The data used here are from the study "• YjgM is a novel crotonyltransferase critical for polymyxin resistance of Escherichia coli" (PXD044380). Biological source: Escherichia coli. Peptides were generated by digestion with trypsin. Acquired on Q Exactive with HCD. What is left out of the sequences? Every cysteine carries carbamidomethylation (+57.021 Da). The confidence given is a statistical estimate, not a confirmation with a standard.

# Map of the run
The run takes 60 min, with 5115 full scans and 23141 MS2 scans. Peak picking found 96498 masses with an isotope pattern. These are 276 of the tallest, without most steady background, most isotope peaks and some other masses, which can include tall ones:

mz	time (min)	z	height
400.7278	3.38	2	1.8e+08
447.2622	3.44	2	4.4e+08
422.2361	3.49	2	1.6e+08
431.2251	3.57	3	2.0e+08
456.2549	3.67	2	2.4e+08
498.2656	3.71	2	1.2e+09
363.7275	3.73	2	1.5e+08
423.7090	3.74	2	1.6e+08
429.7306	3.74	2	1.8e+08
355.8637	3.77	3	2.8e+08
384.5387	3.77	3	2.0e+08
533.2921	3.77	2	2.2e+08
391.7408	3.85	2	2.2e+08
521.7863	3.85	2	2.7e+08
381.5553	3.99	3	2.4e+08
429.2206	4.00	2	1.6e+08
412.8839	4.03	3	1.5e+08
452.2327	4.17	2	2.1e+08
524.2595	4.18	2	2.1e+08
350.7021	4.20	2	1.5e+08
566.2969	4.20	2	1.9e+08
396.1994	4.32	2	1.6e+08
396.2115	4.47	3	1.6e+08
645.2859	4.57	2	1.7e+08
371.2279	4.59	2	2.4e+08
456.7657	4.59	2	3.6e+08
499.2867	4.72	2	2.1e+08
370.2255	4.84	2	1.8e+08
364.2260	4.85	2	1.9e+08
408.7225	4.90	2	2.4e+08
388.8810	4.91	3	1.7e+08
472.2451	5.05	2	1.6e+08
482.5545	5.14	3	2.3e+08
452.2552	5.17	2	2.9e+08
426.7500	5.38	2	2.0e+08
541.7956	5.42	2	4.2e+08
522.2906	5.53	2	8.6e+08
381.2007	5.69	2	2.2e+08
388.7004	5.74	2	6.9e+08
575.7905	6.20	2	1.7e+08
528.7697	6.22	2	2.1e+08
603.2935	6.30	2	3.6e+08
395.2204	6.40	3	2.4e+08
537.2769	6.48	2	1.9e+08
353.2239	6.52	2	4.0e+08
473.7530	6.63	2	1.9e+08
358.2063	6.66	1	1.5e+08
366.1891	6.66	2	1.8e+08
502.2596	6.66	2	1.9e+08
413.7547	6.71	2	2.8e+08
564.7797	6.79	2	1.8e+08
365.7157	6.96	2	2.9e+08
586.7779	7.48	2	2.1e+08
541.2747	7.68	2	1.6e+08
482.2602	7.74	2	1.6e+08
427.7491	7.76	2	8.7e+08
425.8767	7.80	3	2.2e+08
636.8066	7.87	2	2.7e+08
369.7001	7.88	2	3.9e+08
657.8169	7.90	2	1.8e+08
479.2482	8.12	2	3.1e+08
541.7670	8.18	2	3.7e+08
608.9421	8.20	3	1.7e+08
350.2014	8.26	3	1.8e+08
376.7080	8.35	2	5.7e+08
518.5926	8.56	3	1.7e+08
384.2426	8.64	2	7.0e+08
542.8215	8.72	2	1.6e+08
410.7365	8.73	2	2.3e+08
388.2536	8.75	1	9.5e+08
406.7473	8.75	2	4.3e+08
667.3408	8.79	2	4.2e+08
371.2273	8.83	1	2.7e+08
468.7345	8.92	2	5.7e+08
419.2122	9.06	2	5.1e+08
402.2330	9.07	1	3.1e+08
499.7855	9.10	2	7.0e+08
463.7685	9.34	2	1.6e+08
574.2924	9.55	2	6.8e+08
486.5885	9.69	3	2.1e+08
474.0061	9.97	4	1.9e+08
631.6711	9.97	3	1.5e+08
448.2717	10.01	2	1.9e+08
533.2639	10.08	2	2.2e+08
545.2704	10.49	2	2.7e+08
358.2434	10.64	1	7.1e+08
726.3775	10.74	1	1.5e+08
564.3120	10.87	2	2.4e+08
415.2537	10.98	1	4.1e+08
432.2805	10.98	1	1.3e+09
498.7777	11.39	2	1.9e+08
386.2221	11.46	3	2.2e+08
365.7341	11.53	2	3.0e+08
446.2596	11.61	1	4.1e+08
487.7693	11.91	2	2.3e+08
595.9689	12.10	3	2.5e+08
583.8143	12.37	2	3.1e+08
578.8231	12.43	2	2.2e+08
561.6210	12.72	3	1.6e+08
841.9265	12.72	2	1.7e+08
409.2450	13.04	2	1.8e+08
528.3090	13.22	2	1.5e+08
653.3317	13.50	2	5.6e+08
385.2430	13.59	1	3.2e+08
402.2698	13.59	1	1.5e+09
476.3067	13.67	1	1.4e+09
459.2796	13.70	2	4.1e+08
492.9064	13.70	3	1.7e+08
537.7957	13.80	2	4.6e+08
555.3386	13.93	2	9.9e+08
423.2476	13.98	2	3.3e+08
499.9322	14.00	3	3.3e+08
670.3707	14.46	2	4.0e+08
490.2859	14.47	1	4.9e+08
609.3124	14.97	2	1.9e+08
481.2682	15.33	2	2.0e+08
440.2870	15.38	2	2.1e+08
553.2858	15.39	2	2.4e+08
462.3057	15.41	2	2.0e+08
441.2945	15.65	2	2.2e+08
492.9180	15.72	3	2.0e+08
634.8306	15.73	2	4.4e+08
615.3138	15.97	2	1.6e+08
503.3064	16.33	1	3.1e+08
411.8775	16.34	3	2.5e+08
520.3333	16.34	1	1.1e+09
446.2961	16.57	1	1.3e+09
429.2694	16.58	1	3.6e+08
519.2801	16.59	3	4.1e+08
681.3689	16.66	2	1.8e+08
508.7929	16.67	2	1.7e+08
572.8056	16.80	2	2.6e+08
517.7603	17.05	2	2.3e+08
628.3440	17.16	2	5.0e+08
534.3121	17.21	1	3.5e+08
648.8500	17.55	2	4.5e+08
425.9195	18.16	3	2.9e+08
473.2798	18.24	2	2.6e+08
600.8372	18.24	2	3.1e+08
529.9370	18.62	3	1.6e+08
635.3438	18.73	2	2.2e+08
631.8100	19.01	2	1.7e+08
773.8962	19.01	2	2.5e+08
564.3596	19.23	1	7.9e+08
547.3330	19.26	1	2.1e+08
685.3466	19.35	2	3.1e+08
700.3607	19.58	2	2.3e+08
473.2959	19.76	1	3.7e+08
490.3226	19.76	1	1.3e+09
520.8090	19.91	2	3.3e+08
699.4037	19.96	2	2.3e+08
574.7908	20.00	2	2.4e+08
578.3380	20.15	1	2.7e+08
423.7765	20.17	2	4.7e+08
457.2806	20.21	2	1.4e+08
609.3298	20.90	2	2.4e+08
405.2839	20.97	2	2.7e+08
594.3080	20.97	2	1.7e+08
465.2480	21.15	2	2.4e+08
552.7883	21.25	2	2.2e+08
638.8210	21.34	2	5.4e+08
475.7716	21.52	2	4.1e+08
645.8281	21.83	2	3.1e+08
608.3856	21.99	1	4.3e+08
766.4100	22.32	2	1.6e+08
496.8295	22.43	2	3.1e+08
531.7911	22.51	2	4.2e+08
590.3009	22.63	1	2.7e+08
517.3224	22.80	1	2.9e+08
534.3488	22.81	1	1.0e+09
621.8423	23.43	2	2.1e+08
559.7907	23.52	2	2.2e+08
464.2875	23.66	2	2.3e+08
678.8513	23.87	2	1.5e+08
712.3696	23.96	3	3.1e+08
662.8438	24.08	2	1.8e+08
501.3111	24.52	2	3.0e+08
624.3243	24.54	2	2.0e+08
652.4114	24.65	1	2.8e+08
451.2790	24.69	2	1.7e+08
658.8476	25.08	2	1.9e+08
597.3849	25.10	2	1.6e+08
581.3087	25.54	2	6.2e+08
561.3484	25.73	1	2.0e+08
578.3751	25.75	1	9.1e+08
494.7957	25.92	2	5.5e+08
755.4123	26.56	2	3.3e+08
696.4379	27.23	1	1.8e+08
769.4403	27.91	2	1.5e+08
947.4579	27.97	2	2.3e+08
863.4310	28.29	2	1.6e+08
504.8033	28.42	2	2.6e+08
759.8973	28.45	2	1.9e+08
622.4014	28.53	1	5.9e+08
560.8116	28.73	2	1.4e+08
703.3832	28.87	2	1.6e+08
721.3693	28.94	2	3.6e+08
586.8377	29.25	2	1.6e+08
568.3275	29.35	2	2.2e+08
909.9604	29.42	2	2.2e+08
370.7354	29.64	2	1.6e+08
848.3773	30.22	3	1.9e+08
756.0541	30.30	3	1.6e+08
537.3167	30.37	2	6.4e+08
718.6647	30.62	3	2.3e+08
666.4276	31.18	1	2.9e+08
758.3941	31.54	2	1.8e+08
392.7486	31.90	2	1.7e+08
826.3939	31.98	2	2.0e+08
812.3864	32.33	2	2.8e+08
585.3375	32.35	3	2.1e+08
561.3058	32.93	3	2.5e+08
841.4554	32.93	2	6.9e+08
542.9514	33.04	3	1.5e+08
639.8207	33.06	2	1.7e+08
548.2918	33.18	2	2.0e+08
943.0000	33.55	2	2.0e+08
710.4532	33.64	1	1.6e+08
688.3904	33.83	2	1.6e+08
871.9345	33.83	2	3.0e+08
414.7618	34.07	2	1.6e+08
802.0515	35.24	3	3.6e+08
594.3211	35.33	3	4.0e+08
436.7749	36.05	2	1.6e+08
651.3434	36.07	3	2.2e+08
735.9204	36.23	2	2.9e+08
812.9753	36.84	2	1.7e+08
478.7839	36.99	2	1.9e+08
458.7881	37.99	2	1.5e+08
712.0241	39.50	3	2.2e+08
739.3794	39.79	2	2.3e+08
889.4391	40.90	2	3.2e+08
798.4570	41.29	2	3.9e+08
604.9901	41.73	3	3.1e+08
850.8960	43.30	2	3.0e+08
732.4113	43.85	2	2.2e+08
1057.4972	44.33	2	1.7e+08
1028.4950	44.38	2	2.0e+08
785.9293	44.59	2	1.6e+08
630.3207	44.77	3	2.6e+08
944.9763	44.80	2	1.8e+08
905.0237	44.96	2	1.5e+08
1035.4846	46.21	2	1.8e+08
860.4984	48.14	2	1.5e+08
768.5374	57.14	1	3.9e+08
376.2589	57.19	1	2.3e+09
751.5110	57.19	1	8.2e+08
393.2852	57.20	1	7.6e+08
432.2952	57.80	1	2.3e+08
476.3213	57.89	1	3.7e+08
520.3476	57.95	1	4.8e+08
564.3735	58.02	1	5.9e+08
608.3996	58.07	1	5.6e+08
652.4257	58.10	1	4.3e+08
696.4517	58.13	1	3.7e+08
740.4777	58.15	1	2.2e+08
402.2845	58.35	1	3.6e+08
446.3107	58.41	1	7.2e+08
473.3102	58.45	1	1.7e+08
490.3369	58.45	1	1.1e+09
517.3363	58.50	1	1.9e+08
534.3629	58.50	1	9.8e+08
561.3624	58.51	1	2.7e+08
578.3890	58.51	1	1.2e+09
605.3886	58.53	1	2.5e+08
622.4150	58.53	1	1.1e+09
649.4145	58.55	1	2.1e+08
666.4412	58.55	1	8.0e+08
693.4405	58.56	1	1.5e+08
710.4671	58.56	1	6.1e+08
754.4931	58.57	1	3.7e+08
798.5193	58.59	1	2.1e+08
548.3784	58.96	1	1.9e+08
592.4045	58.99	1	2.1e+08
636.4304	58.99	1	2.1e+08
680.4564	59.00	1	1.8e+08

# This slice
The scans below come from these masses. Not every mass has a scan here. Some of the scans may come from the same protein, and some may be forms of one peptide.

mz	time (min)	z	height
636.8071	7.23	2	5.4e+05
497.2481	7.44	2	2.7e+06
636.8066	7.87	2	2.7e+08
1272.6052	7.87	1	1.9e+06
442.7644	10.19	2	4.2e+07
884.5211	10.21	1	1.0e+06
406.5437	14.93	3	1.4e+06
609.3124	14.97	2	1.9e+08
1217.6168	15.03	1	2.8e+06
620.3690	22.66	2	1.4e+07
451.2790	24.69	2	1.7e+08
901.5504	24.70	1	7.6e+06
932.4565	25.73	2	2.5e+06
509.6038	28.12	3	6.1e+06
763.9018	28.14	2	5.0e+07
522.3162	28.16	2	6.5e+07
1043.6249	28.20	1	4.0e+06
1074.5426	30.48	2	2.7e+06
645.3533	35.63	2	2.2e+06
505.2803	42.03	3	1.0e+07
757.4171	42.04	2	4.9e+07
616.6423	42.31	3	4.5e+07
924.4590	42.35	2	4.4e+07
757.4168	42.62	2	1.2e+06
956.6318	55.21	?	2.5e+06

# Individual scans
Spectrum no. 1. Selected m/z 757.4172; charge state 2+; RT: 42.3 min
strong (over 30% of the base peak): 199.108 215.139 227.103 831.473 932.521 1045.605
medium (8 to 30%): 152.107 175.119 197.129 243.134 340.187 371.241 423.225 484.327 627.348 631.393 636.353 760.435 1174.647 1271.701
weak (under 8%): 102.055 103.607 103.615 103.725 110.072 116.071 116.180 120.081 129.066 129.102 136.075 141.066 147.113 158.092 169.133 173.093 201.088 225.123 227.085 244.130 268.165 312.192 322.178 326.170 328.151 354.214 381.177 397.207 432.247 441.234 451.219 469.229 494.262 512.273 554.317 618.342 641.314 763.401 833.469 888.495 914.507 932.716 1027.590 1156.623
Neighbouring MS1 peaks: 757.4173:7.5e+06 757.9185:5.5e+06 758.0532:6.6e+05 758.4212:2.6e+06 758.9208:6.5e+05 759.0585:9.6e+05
Best candidate: ELPELTAEFIK[Crotonyl]R [0.99]
Peak labels: {"102.055": "a1", "120.081": "immonium F", "158.092": "y1-17", "173.093": "int TA", "175.119": "y1", "199.108": "int PE-28", "201.088": "int AE", "215.139": "a2", "225.123": "b2-18", "227.103": "int PE", "243.134": "b2", "312.192": "a3", "322.178": "b3-18", "340.187": "b3", "354.214": "y2-17", "371.241": "y2", "441.234": "a4", "451.219": "b4-18", "469.229": "b4", "484.327": "y3", "512.273": "int PELTA", "627.348": "y10-18^2", "631.393": "y4", "636.353": "y10^2", "641.314": "int PELTAE", "760.435": "y5", "831.473": "y6", "914.507": "y7-18", "932.521": "y7", "1027.590": "y8-18", "1045.605": "y8", "1174.647": "y9", "1271.701": "y10"}

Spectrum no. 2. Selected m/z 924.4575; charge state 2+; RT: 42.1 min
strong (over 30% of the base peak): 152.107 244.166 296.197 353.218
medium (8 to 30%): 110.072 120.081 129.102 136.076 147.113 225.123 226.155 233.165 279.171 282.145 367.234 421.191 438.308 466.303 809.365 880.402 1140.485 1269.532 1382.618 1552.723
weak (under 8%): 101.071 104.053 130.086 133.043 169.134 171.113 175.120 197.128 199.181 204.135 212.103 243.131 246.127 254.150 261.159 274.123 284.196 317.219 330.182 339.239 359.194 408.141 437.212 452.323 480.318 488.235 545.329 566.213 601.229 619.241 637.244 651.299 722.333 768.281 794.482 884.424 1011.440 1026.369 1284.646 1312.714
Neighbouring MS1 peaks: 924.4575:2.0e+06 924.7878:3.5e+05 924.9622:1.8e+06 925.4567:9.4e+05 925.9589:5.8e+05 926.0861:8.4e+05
Best candidate: VK[Crotonyl]GLIEEMASAYEDPK [0.99]
Peak labels: {"104.053": "immonium M", "129.102": "y1-18", "130.086": "y1-17", "136.076": "immonium Y", "147.113": "y1", "171.113": "int GL", "226.155": "y2-18", "244.166": "y2", "254.150": "int K[Crotonyl]G", "279.171": "b2-17", "284.196": "int GLI", "296.197": "b2", "353.218": "b3", "359.194": "y3", "367.234": "int K[Crotonyl]GL", "408.141": "int YED", "438.308": "a4", "466.303": "b4", "480.318": "int K[Crotonyl]GLI", "488.235": "y4", "651.299": "y5", "722.333": "y6", "809.365": "y7", "880.402": "y8", "1011.440": "y9", "1140.485": "y10", "1269.532": "y11", "1382.618": "y12", "1552.723": "y14"}

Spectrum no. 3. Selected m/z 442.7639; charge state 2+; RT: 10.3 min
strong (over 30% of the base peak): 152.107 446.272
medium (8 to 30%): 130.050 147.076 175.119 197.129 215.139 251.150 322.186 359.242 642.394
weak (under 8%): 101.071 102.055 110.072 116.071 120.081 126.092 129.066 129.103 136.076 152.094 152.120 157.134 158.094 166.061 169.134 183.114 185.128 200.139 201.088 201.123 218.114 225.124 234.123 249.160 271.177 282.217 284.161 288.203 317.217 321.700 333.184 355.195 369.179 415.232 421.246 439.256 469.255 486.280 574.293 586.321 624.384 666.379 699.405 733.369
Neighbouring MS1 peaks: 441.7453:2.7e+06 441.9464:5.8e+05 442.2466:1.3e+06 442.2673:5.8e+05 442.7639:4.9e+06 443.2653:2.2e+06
Best candidate: ELK[Crotonyl]SAIR [0.99]
Peak labels: {"102.055": "a1", "158.094": "y1-17", "175.119": "y1", "215.139": "a2", "225.124": "b2-18", "271.177": "y2-17", "288.203": "y2", "321.700": "y5^2", "355.195": "int K[Crotonyl]SA", "359.242": "y3", "421.246": "b3-18", "439.256": "b3", "446.272": "y4", "624.384": "y5-18", "642.394": "y5"}

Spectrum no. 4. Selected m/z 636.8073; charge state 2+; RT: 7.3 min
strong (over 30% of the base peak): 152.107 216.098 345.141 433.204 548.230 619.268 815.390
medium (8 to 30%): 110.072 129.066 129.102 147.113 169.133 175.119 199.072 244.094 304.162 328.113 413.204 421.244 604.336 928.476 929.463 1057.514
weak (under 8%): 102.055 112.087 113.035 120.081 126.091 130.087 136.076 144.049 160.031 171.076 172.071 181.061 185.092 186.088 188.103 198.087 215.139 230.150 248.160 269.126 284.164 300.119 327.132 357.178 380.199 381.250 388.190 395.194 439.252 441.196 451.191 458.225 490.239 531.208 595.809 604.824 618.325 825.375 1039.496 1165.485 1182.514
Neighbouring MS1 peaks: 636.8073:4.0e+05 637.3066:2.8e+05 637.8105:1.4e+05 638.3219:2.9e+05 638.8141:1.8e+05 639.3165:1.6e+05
Best candidate: TNELK[Crotonyl]ADEER [0.99]
Peak labels: {"102.055": "immonium E", "112.087": "immonium R-17", "175.119": "y1", "188.103": "a2", "198.087": "b2-18", "199.072": "b2-17", "216.098": "b2", "244.094": "int NE", "304.162": "y2", "327.132": "b3-18", "328.113": "b3-17", "345.141": "b3", "357.178": "int NEL", "381.250": "int LK[Crotonyl]A", "421.244": "int ELK[Crotonyl]-18", "433.204": "y3", "439.252": "int ELK[Crotonyl]", "441.196": "b4-17", "458.225": "b4", "531.208": "y4-17", "548.230": "y4", "619.268": "y5", "815.390": "y6", "928.476": "y7", "1057.514": "y8"}

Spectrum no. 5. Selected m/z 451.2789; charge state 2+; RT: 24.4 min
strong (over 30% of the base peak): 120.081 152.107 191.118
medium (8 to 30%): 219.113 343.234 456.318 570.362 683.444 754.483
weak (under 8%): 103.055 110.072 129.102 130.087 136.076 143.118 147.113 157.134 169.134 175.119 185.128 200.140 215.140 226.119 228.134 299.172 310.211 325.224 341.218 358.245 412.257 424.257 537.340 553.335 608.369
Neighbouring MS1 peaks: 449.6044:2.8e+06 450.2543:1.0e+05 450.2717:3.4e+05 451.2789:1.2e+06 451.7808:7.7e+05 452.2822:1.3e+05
Best candidate: FAINLK[Crotonyl]K [0.99]
Peak labels: {"120.081": "immonium F", "129.102": "y1-18", "130.087": "y1-17", "147.113": "y1", "157.134": "int AI-28", "185.128": "int AI", "191.118": "a2", "200.140": "int IN-28", "219.113": "b2", "228.134": "int IN", "299.172": "int AIN", "310.211": "int LK[Crotonyl]", "325.224": "y2-18", "341.218": "int INL", "343.234": "y2", "412.257": "int AINL", "424.257": "int NLK[Crotonyl]", "456.318": "y3", "537.340": "int INLK[Crotonyl]", "553.335": "y4-17", "570.362": "y4", "683.444": "y5", "754.483": "y6"}

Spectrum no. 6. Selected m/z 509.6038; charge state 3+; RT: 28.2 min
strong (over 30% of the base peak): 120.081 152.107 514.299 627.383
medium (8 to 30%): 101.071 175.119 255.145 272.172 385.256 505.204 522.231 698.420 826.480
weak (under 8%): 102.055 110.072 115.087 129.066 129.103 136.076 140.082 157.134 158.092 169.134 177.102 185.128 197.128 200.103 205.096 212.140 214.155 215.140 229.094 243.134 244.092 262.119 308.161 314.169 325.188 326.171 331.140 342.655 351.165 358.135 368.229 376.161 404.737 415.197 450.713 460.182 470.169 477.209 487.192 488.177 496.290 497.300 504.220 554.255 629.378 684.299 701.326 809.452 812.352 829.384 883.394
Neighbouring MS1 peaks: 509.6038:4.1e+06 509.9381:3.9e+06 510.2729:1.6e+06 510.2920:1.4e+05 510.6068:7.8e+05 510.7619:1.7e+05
Best candidate: FGGNEK[Crotonyl]QALELPR [0.99]
Peak labels: {"101.071": "immonium Q", "102.055": "immonium E", "120.081": "immonium F", "157.134": "int AL-28", "158.092": "y1-17", "175.119": "y1", "177.102": "a2", "185.128": "int AL", "200.103": "int QA", "205.096": "b2", "215.140": "int LE-28", "229.094": "int GGN", "243.134": "int LE", "244.092": "int NE", "255.145": "y2-17", "262.119": "b3", "272.172": "y2", "308.161": "int EK[Crotonyl]-18", "314.169": "int ALE", "325.188": "int K[Crotonyl]Q", "326.171": "int EK[Crotonyl]", "342.655": "b6-17^2", "351.165": "b6^2", "358.135": "int GGNE", "368.229": "y3-17", "376.161": "b4", "385.256": "y3", "404.737": "y7-18^2", "415.197": "b7^2", "450.713": "b8^2", "477.209": "a5", "487.192": "b5-18", "488.177": "b5-17", "496.290": "y4-18", "505.204": "b5", "514.299": "y4", "627.383": "y5", "684.299": "b6-17", "698.420": "y6", "701.326": "b6", "809.452": "y7-17", "812.352": "b7-17", "826.480": "y7", "829.384": "b7", "883.394": "b8-17"}

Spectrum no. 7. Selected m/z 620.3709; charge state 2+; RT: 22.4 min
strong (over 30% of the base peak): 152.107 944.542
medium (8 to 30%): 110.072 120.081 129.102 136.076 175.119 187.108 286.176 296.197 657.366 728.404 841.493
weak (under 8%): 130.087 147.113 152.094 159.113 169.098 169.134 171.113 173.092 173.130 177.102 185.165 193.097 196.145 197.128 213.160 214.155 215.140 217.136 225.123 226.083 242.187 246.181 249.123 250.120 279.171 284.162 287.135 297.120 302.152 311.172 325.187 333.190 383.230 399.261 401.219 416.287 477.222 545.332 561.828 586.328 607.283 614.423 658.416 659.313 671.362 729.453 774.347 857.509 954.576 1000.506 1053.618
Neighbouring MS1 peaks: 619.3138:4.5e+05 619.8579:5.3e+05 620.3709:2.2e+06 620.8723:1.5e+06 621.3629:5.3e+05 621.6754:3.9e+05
Best candidate: VK[Crotonyl]SQAIEGLVK [0.99]
Peak labels: {"129.102": "y1-18", "130.087": "y1-17", "147.113": "y1", "246.181": "y2", "279.171": "b2-17", "287.135": "int SQA", "296.197": "b2", "383.230": "b3", "399.261": "y4-17", "416.287": "y4", "545.332": "y5", "561.828": "y10-18^2", "658.416": "y6", "729.453": "y7", "857.509": "y8", "944.542": "y9"}

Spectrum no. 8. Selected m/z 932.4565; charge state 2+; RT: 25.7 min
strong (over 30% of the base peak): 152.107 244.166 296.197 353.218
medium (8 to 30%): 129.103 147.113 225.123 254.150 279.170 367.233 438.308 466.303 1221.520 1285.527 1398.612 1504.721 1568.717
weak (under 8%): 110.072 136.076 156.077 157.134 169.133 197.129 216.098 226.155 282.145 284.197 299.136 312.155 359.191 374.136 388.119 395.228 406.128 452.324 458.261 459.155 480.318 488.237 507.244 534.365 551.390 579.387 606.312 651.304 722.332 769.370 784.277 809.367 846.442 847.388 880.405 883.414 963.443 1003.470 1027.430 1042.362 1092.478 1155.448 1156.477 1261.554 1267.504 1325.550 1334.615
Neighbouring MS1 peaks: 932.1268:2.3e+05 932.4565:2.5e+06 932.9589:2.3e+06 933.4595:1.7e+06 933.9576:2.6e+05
Against scan 2, this peptide measures about 16.00 Da heavier. Recurring here: that scan's y1, y2, y3, y4, y5, y6, y7 and y8. Moved by the same mass: scan 2's y10 to 1156.477, y11 to 1285.527, y12 to 1398.612, y14 to 1568.717.
Best candidate: VK[Crotonyl]GLIEEM[Oxidation]ASAYEDPK [0.99]
Peak labels: {"129.103": "y1-18", "136.076": "immonium Y", "147.113": "y1", "226.155": "y2-18", "244.166": "y2", "254.150": "int K[Crotonyl]G", "279.170": "b2-17", "284.197": "int GLI", "296.197": "b2", "353.218": "b3", "359.191": "y3", "367.233": "int K[Crotonyl]GL", "388.119": "int EEM[Oxidation]-18", "406.128": "int EEM[Oxidation]", "438.308": "a4", "466.303": "b4", "480.318": "int K[Crotonyl]GLI", "488.237": "y4", "551.390": "a5", "579.387": "b5", "651.304": "y5", "722.332": "y6", "809.367": "y7", "880.405": "y8", "963.443": "y9-64", "1092.478": "y10-64", "1156.477": "y10", "1221.520": "y11-64", "1267.504": "y11-18", "1285.527": "y11", "1334.615": "y12-64", "1398.612": "y12", "1504.721": "y14-64", "1568.717": "y14"}

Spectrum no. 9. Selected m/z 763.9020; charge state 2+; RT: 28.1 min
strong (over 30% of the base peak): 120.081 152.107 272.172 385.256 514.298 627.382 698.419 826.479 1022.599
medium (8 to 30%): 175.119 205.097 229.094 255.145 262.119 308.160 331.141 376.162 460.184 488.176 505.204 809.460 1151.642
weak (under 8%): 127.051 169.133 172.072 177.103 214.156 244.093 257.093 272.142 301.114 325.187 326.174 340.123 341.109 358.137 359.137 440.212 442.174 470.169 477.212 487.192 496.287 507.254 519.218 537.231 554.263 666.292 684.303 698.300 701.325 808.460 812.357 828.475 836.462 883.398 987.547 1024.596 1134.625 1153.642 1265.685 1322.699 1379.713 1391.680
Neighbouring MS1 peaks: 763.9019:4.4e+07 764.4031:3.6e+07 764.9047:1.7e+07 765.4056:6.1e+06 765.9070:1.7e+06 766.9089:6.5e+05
The same neutral mass as scan 6, at another charge and at about the same time. Shared peaks include that scan's b6, y1, y2, y3, y4, y5, y6 and y7.
Best candidate: FGGNEK[Crotonyl]QALELPR [0.99]
Peak labels: {"120.081": "immonium F", "172.072": "int GN", "175.119": "y1", "177.103": "a2", "205.097": "b2", "229.094": "int GGN", "244.093": "int NE", "255.145": "y2-17", "262.119": "b3", "272.172": "y2", "301.114": "int GNE", "325.187": "int K[Crotonyl]Q", "358.137": "int GGNE", "359.137": "b4-17", "376.162": "b4", "385.256": "y3", "440.212": "int NEK[Crotonyl]", "477.212": "a5", "487.192": "b5-18", "488.176": "b5-17", "496.287": "y4-18", "505.204": "b5", "507.254": "b9^2", "514.298": "y4", "627.382": "y5", "684.303": "b6-17", "698.419": "y6", "701.325": "b6", "808.460": "y7-18", "812.357": "b7-17", "826.479": "y7", "883.398": "b8-17", "1022.599": "y8", "1134.625": "y9-17", "1151.642": "y9", "1265.685": "y10", "1322.699": "y11"}

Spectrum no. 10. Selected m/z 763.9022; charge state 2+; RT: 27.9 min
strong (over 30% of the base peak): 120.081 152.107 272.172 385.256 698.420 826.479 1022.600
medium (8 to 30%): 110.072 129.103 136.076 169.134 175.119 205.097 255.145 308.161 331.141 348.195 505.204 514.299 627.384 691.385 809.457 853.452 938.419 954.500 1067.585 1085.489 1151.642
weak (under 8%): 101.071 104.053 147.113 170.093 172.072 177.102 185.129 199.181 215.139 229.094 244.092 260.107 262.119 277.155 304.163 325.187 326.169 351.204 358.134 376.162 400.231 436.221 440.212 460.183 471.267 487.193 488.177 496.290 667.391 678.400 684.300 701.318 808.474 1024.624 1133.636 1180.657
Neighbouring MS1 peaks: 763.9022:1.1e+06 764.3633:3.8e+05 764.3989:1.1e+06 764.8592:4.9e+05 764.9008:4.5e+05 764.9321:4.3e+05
Same neutral mass as scan 6, in a different charge state and at about the same time. Shared peaks include that scan's b5, y1, y2, y3, y4, y5, y6 and y7.
Best candidate: FGGNEK[Crotonyl]QALELPR [0.99]
Peak labels: {"101.071": "immonium Q", "120.081": "immonium F", "172.072": "int GN", "175.119": "y1", "177.102": "a2", "185.129": "int AL", "205.097": "b2", "229.094": "int GGN", "244.092": "int NE", "255.145": "y2-17", "262.119": "b3", "272.172": "y2", "308.161": "int EK[Crotonyl]-18", "325.187": "int K[Crotonyl]Q", "326.169": "int EK[Crotonyl]", "358.134": "int GGNE", "376.162": "b4", "385.256": "y3", "440.212": "int NEK[Crotonyl]", "487.193": "b5-18", "488.177": "b5-17", "496.290": "y4-18", "505.204": "b5", "514.299": "y4", "627.384": "y5", "684.300": "b6-17", "698.420": "y6", "808.474": "y7-18", "809.457": "y7-17", "826.479": "y7", "1022.600": "y8", "1133.636": "y9-18", "1151.642": "y9"}

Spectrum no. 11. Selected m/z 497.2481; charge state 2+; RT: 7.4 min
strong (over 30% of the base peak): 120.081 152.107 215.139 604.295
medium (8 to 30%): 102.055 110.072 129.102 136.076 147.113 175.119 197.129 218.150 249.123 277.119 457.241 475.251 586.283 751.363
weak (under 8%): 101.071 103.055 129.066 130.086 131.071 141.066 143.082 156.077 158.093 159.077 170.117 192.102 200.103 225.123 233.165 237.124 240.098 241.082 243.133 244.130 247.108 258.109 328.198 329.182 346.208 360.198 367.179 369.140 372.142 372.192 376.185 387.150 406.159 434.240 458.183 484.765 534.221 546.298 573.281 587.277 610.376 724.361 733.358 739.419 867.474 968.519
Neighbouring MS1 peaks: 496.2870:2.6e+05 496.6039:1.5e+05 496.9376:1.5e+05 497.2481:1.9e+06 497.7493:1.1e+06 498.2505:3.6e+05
Best candidate: ELFEEQAK [0.99]
Peak labels: {"101.071": "immonium Q", "102.055": "a1", "120.081": "immonium F", "129.102": "y1-18", "130.086": "y1-17", "147.113": "y1", "200.103": "int QA", "215.139": "a2", "218.150": "y2", "225.123": "b2-18", "240.098": "int EQ-18", "243.133": "b2", "249.123": "int FE-28", "258.109": "int EQ", "277.119": "int FE", "328.198": "y3-18", "329.182": "y3-17", "346.208": "y3", "367.179": "y6-18^2", "369.140": "int EEQ-18", "372.192": "b3-18", "376.185": "y6^2", "387.150": "int EEQ", "406.159": "int FEE", "457.241": "y4-18", "475.251": "y4", "534.221": "int FEEQ", "586.283": "y5-18", "604.295": "y5", "733.358": "y6-18", "751.363": "y6"}

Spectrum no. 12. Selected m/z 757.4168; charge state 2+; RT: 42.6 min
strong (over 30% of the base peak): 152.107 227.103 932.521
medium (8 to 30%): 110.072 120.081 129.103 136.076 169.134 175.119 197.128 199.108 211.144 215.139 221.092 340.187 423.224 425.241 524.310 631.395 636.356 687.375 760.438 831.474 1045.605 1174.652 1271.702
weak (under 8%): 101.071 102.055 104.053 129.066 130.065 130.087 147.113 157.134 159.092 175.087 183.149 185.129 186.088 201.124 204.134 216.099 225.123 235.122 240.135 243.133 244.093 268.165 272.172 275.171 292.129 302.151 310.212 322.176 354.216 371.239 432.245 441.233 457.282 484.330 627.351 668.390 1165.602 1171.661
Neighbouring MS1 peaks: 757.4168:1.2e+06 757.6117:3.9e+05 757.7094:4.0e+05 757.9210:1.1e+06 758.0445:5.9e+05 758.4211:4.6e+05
Same precursor as scan 1 and at about the same time. Shared peaks include scan 1's y4, y5, y6, y7, y8, y9, y10 and y10^2.
Best candidate: ELPELTAEFIK[Crotonyl]R [0.99]
Peak labels: {"102.055": "a1", "120.081": "immonium F", "175.119": "y1", "215.139": "a2", "225.123": "b2-18", "243.133": "b2", "322.176": "b3-18", "340.187": "b3", "354.216": "y2-17", "371.239": "y2", "441.233": "int PELT", "457.282": "int FIK[Crotonyl]", "484.330": "y3", "627.351": "y10-18^2", "631.395": "y4", "636.356": "y10^2", "760.438": "y5", "831.474": "y6", "932.521": "y7", "1045.605": "y8", "1174.652": "y9", "1271.702": "y10"}

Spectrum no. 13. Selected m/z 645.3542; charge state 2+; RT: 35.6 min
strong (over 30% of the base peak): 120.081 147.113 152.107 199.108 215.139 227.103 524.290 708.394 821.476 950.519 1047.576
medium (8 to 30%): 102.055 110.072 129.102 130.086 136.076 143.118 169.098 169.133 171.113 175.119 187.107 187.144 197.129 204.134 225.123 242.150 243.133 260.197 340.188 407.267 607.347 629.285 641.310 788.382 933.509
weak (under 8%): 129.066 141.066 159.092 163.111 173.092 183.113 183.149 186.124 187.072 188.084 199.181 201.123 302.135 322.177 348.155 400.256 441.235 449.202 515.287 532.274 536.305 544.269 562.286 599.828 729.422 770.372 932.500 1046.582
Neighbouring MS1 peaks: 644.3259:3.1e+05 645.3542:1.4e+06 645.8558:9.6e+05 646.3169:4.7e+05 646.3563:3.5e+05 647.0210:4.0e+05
Against scan 12, the neutral mass is about 224.13 Da lighter. Recurring here: that scan's b2 and b3. Shifted by that mass: scan 12's y2 to 147.113 (y1 here), y3 to 260.197 (y2 here), y4 to 407.267 (y3 here), y5 to 536.305 (y4 here), y6 to 607.347 (y5 here).
Best candidate: ELPELTAEFIK [0.99]
Peak labels: {"102.055": "a1", "120.081": "immonium F", "129.102": "y1-18", "130.086": "y1-17", "147.113": "y1", "173.092": "int TA", "199.108": "int PE-28", "215.139": "a2", "225.123": "b2-18", "227.103": "int PE", "243.133": "b2", "260.197": "y2", "302.135": "int TAE", "322.177": "b3-18", "340.188": "b3", "348.155": "int AEF", "407.267": "y3", "441.235": "int PELT", "449.202": "int TAEF", "515.287": "y9-18^2", "524.290": "y9^2", "536.305": "y4", "607.347": "y5", "641.310": "int PELTAE", "708.394": "y6", "821.476": "y7", "950.519": "y8", "1047.576": "y9"}

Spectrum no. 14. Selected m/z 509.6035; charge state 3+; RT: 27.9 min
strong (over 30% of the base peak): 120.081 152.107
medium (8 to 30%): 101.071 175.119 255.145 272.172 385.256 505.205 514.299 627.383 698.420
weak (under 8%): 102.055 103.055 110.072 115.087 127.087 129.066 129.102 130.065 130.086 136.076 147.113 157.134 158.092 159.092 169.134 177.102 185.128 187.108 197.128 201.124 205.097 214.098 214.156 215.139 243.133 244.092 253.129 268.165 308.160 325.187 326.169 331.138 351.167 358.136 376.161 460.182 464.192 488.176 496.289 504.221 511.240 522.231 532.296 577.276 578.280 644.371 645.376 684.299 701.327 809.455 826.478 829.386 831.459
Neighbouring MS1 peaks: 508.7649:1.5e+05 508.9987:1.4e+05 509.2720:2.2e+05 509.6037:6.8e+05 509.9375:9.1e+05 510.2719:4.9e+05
Same neutral mass as scan 9, at another charge and at about the same time. Shared peaks include scan 9's b6, y1, y2, y3, y4, y5, y6 and y7.
Best candidate: FGGNEK[Crotonyl]QALELPR [0.99]
Peak labels: {"101.071": "immonium Q", "102.055": "immonium E", "120.081": "immonium F", "157.134": "int AL-28", "158.092": "y1-17", "175.119": "y1", "177.102": "a2", "185.128": "int AL", "205.097": "b2", "215.139": "int LE-28", "243.133": "int LE", "244.092": "int NE", "255.145": "y2-17", "272.172": "y2", "308.160": "int EK[Crotonyl]-18", "325.187": "int K[Crotonyl]Q", "326.169": "int EK[Crotonyl]", "351.167": "b6^2", "358.136": "int GGNE", "376.161": "b4", "385.256": "y3", "488.176": "b5-17", "496.289": "y4-18", "505.205": "b5", "514.299": "y4", "627.383": "y5", "684.299": "b6-17", "698.420": "y6", "701.327": "b6", "809.455": "y7-17", "826.478": "y7", "829.386": "b7"}

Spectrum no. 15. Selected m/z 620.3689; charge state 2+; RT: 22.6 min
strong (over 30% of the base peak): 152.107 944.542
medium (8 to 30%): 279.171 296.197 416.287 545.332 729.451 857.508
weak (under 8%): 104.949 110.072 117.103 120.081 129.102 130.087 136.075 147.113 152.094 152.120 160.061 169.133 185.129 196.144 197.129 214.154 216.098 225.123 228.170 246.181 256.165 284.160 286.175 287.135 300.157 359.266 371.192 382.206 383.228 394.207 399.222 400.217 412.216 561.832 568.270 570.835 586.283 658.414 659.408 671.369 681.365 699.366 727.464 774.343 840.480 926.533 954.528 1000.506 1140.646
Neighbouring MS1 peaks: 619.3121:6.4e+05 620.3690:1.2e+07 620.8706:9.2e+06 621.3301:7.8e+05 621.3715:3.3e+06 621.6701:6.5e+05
Same precursor as scan 7 and at about the same time. Recurring here: scan 7's y1, y2, y4, y5, y6, y7, y8 and y9.
Best candidate: VK[Crotonyl]SQAIEGLVK [0.99]
Peak labels: {"129.102": "y1-18", "130.087": "y1-17", "147.113": "y1", "185.129": "int AI", "216.098": "int SQ", "228.170": "y2-18", "246.181": "y2", "256.165": "int K[Crotonyl]S-28", "279.171": "b2-17", "284.160": "int K[Crotonyl]S", "287.135": "int SQA", "296.197": "b2", "300.157": "int IEG", "359.266": "y3", "371.192": "int AIEG", "383.228": "b3", "394.207": "int K[Crotonyl]SQ-18", "399.222": "int EGLV", "400.217": "int SQAI", "412.216": "int K[Crotonyl]SQ", "416.287": "y4", "545.332": "y5", "561.832": "y10-18^2", "570.835": "y10^2", "658.414": "y6", "729.451": "y7", "840.480": "y8-17", "857.508": "y8", "926.533": "y9-18", "944.542": "y9"}

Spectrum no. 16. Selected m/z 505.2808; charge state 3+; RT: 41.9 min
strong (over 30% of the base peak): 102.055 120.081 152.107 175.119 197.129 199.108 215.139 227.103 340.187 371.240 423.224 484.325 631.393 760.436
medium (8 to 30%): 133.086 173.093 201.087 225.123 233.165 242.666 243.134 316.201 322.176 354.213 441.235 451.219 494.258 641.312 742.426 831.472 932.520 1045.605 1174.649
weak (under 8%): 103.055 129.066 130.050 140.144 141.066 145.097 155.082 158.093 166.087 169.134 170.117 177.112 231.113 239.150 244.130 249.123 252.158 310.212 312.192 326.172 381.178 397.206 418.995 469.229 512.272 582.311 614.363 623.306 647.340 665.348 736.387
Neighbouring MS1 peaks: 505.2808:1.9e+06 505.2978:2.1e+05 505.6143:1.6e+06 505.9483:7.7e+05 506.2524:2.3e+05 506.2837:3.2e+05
Same neutral mass as scan 1, at another charge and at about the same time. Shared peaks include that scan's y2, y3, y4, y5, y6, y7, y8 and y9.
Best candidate: ELPELTAEFIK[Crotonyl]R [0.99]
Peak labels: {"102.055": "a1", "120.081": "immonium F", "145.097": "int TA-28", "155.082": "int TA-18", "158.093": "y1-17", "173.093": "int TA", "175.119": "y1", "199.108": "int PE-28", "201.087": "int AE", "215.139": "a2", "225.123": "b2-18", "227.103": "int PE", "242.666": "y3^2", "243.134": "b2", "310.212": "int IK[Crotonyl]", "312.192": "a3", "316.201": "y4^2", "322.176": "b3-18", "340.187": "b3", "354.213": "y2-17", "371.240": "y2", "441.235": "a4", "451.219": "b4-18", "469.229": "b4", "484.325": "y3", "512.272": "int PELTA", "582.311": "b5", "614.363": "y4-17", "631.393": "y4", "641.312": "int PELTAE", "665.348": "b6-18", "736.387": "b7-18", "742.426": "y5-18", "760.436": "y5", "831.472": "y6", "932.520": "y7", "1045.605": "y8", "1174.649": "y9"}

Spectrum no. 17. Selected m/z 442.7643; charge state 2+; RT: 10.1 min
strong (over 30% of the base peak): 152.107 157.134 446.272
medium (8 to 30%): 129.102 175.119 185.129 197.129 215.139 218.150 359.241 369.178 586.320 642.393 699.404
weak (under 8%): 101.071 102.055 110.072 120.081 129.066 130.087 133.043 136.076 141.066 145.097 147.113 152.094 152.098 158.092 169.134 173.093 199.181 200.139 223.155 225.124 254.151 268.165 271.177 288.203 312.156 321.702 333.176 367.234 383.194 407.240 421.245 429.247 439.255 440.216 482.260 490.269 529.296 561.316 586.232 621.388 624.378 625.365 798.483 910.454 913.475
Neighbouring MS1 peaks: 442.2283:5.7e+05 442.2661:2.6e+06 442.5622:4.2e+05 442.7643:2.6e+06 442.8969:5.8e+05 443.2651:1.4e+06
The same precursor as scan 3 and at about the same time. The peaks in common include that scan's b3, y1, y2, y3, y4, y5 and y5^2.
Best candidate: ELK[Crotonyl]SAIR [0.99]
Peak labels: {"102.055": "a1", "158.092": "y1-17", "175.119": "y1", "215.139": "a2", "225.124": "b2-18", "271.177": "y2-17", "288.203": "y2", "321.702": "y5^2", "359.241": "y3", "421.245": "b3-18", "429.247": "y4-17", "439.255": "b3", "446.272": "y4", "624.378": "y5-18", "625.365": "y5-17", "642.393": "y5"}

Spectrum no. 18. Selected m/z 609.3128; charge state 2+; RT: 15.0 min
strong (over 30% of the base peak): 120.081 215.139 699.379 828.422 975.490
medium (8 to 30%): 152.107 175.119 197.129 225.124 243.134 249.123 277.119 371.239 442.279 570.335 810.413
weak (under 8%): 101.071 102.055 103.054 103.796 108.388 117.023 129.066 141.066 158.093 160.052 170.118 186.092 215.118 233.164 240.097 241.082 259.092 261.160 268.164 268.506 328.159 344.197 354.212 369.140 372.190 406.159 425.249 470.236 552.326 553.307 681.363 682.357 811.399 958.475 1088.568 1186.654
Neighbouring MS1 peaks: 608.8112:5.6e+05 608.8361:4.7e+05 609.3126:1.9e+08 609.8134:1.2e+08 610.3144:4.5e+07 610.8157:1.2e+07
Relative to scan 11, the neutral mass is about 224.13 Da heavier. The peaks in common include that scan's b2. Moved by the same mass: scan 11's y1 to 371.239 (y2 here), y2 to 442.279 (y3 here), y3 to 570.335 (y4 here), y4 to 699.379 (y5 here), y5 to 828.422 (y6 here).
Best candidate: ELFEEQAK[Crotonyl]R [0.99]
Peak labels: {"101.071": "immonium Q", "102.055": "a1", "120.081": "immonium F", "158.093": "y1-17", "175.119": "y1", "215.139": "a2", "225.124": "b2-18", "233.164": "int LF-28", "241.082": "int EE-18", "243.134": "b2", "249.123": "int FE-28", "259.092": "int EE", "261.160": "int LF", "268.164": "int AK[Crotonyl]", "277.119": "int FE", "354.212": "y2-17", "371.239": "y2", "372.190": "b3-18", "406.159": "int FEE", "425.249": "y3-17", "442.279": "y3", "552.326": "y4-18", "553.307": "y4-17", "570.335": "y4", "681.363": "y5-18", "682.357": "y5-17", "699.379": "y5", "810.413": "y6-18", "811.399": "y6-17", "828.422": "y6", "975.490": "y7", "1088.568": "y8"}

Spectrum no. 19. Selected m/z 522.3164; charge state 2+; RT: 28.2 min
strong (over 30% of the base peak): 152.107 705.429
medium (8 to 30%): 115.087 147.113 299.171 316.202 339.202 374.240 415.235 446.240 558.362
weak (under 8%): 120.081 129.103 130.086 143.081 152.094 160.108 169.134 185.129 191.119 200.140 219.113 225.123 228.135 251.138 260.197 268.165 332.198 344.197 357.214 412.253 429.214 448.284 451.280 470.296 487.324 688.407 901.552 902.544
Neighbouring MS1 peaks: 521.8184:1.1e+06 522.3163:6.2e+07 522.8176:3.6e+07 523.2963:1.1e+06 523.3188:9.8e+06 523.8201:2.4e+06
Best candidate: AAK[Crotonyl]FAINLK [0.99]
Peak labels: {"115.087": "a2", "120.081": "immonium F", "129.103": "y1-18", "130.086": "y1-17", "143.081": "b2", "147.113": "y1", "185.129": "int AI", "191.119": "int FA-28", "200.140": "int IN-28", "219.113": "int FA", "228.135": "int IN", "260.197": "y2", "268.165": "int AK[Crotonyl]", "299.171": "int AIN", "316.202": "int K[Crotonyl]F-28", "332.198": "int FAI", "339.202": "b3", "344.197": "int K[Crotonyl]F", "357.214": "y3-17", "374.240": "y3", "412.253": "int AINL", "415.235": "int AK[Crotonyl]F", "446.240": "int FAIN", "451.280": "y7^2", "470.296": "y4-17", "487.324": "y4", "558.362": "y5", "688.407": "y6-17", "705.429": "y6", "901.552": "y7"}

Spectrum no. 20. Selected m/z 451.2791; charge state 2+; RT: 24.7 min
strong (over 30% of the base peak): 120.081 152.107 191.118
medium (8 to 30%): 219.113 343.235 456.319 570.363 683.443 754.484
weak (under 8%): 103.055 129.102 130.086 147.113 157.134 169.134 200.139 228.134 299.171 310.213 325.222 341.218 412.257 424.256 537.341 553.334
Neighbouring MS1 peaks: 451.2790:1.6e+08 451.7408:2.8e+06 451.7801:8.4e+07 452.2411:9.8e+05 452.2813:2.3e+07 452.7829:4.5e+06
Same precursor as scan 5 and at about the same time. Shared peaks include scan 5's b2, y1, y2, y3, y4, y5 and y6.
Best candidate: FAINLK[Crotonyl]K [0.99]
Peak labels: {"120.081": "immonium F", "129.102": "y1-18", "130.086": "y1-17", "147.113": "y1", "191.118": "a2", "200.139": "int IN-28", "219.113": "b2", "228.134": "int IN", "299.171": "int AIN", "310.213": "int LK[Crotonyl]", "325.222": "y2-18", "341.218": "int INL", "343.235": "y2", "412.257": "int AINL", "424.256": "int NLK[Crotonyl]", "456.319": "y3", "537.341": "int INLK[Crotonyl]", "553.334": "y4-17", "570.363": "y4", "683.443": "y5", "754.484": "y6"}

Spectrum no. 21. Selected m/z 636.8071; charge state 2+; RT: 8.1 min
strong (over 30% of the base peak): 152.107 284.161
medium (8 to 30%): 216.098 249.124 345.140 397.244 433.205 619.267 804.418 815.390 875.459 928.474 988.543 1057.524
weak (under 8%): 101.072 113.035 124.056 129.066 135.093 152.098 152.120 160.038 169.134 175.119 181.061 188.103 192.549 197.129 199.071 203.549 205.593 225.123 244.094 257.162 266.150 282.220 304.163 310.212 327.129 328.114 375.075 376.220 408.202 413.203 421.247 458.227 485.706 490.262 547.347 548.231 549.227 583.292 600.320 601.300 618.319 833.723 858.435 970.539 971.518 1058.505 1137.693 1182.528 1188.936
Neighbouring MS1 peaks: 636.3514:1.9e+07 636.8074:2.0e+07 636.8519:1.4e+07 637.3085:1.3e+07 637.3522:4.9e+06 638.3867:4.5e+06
Same precursor as scan 4. Shared peaks include scan 4's y1, y2, y3, y4, y5, y6, y7 and y8.
Best candidate: TNELK[Crotonyl]ADEER [0.99]
Peak labels: {"175.119": "y1", "188.103": "a2", "199.071": "b2-17", "216.098": "b2", "304.163": "y2", "327.129": "b3-18", "328.114": "b3-17", "345.140": "b3", "408.202": "y6^2", "433.205": "y3", "458.227": "b4", "548.231": "y4", "619.267": "y5", "815.390": "y6", "928.474": "y7", "1057.524": "y8"}

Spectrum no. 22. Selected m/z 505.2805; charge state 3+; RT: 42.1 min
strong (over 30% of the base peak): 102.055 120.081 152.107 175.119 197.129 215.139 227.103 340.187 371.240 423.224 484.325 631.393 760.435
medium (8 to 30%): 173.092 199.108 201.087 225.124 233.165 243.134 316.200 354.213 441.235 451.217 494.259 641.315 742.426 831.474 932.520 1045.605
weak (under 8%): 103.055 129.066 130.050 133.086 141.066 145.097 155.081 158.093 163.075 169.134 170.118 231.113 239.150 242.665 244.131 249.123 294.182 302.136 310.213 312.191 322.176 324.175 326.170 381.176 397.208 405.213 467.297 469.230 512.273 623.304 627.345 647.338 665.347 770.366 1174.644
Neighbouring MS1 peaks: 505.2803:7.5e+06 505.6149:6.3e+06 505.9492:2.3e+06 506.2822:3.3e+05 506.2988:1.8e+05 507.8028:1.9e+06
The same neutral mass as scan 1, at another charge and at about the same time. Recurring here: scan 1's y2, y3, y4, y5, y6, y7, y8 and y9.
Best candidate: ELPELTAEFIK[Crotonyl]R [0.99]
Peak labels: {"102.055": "a1", "120.081": "immonium F", "145.097": "int TA-28", "155.081": "int TA-18", "158.093": "y1-17", "173.092": "int TA", "175.119": "y1", "199.108": "int PE-28", "201.087": "int AE", "215.139": "a2", "225.124": "b2-18", "227.103": "int PE", "242.665": "y3^2", "243.134": "b2", "302.136": "int TAE", "310.213": "int IK[Crotonyl]", "312.191": "a3", "316.200": "y4^2", "322.176": "b3-18", "340.187": "b3", "354.213": "y2-17", "371.240": "y2", "441.235": "a4", "451.217": "b4-18", "467.297": "y3-17", "469.230": "b4", "484.325": "y3", "512.273": "int PELTA", "627.345": "y10-18^2", "631.393": "y4", "641.315": "int PELTAE", "665.347": "b6-18", "742.426": "y5-18", "760.435": "y5", "831.474": "y6", "932.520": "y7", "1045.605": "y8", "1174.644": "y9"}

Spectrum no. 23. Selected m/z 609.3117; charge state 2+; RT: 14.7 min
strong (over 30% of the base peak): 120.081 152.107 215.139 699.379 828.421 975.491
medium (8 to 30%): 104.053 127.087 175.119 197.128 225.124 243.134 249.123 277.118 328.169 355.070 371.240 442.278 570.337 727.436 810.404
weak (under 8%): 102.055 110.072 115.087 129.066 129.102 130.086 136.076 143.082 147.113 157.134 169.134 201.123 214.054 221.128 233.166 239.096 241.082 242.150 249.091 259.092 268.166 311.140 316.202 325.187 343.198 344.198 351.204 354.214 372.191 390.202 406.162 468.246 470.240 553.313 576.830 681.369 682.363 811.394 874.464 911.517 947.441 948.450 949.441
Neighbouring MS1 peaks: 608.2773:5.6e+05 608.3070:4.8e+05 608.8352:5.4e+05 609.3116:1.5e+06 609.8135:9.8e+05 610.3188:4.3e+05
Same precursor as scan 18 and at about the same time. Recurring here: scan 18's b2, y1, y2, y3, y4, y5, y6 and y7.
Best candidate: ELFEEQAK[Crotonyl]R [0.99]
Peak labels: {"102.055": "a1", "120.081": "immonium F", "175.119": "y1", "215.139": "a2", "225.124": "b2-18", "241.082": "int EE-18", "243.134": "b2", "249.123": "int FE-28", "259.092": "int EE", "268.166": "int AK[Crotonyl]", "277.118": "int FE", "354.214": "y2-17", "371.240": "y2", "372.191": "b3-18", "390.202": "b3", "406.162": "int FEE", "442.278": "y3", "553.313": "y4-17", "570.337": "y4", "681.369": "y5-18", "699.379": "y5", "810.404": "y6-18", "811.394": "y6-17", "828.421": "y6", "975.491": "y7"}

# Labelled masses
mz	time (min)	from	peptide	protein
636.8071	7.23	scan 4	TNELK[Crotonyl]ADEER	tig
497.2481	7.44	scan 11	ELFEEQAK	tig
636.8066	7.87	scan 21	TNELK[Crotonyl]ADEER	tig
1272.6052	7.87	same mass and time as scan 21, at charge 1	TNELK[Crotonyl]ADEER	tig
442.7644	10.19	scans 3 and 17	ELK[Crotonyl]SAIR	tig
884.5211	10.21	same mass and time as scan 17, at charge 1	ELK[Crotonyl]SAIR	tig
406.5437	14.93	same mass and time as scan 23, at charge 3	ELFEEQAK[Crotonyl]R	tig
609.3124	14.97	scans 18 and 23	ELFEEQAK[Crotonyl]R	tig
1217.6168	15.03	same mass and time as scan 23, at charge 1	ELFEEQAK[Crotonyl]R	tig
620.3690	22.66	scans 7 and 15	VK[Crotonyl]SQAIEGLVK	tig
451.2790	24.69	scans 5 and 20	FAINLK[Crotonyl]K	tig
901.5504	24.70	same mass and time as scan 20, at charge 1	FAINLK[Crotonyl]K	tig
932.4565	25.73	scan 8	VK[Crotonyl]GLIEEM[Oxidation]ASAYEDPK	tig
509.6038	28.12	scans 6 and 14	FGGNEK[Crotonyl]QALELPR	tig
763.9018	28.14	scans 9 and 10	FGGNEK[Crotonyl]QALELPR	tig
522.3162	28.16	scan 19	AAK[Crotonyl]FAINLK	tig
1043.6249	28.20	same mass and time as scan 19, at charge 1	AAK[Crotonyl]FAINLK	tig
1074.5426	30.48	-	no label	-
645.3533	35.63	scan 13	ELPELTAEFIK	tig
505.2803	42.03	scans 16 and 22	ELPELTAEFIK[Crotonyl]R	tig
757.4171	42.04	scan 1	ELPELTAEFIK[Crotonyl]R	tig
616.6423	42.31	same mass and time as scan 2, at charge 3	VK[Crotonyl]GLIEEMASAYEDPK	tig
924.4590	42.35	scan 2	VK[Crotonyl]GLIEEMASAYEDPK	tig
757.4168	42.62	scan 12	ELPELTAEFIK[Crotonyl]R	tig
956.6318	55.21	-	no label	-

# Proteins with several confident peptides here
- Scans 1, 2, 3, 4, 5, 6, 7, 8, 9, 10, 11, 12, 13, 14, 15, 16, 17, 18, 19, 20, 21, 22 and 23: 11 peptides of Trigger factor (tig, P0A851). These scans cover residues 230-239, 244-255, 277-283, 286-296, 322-343 and 357-382 of its 432 residues.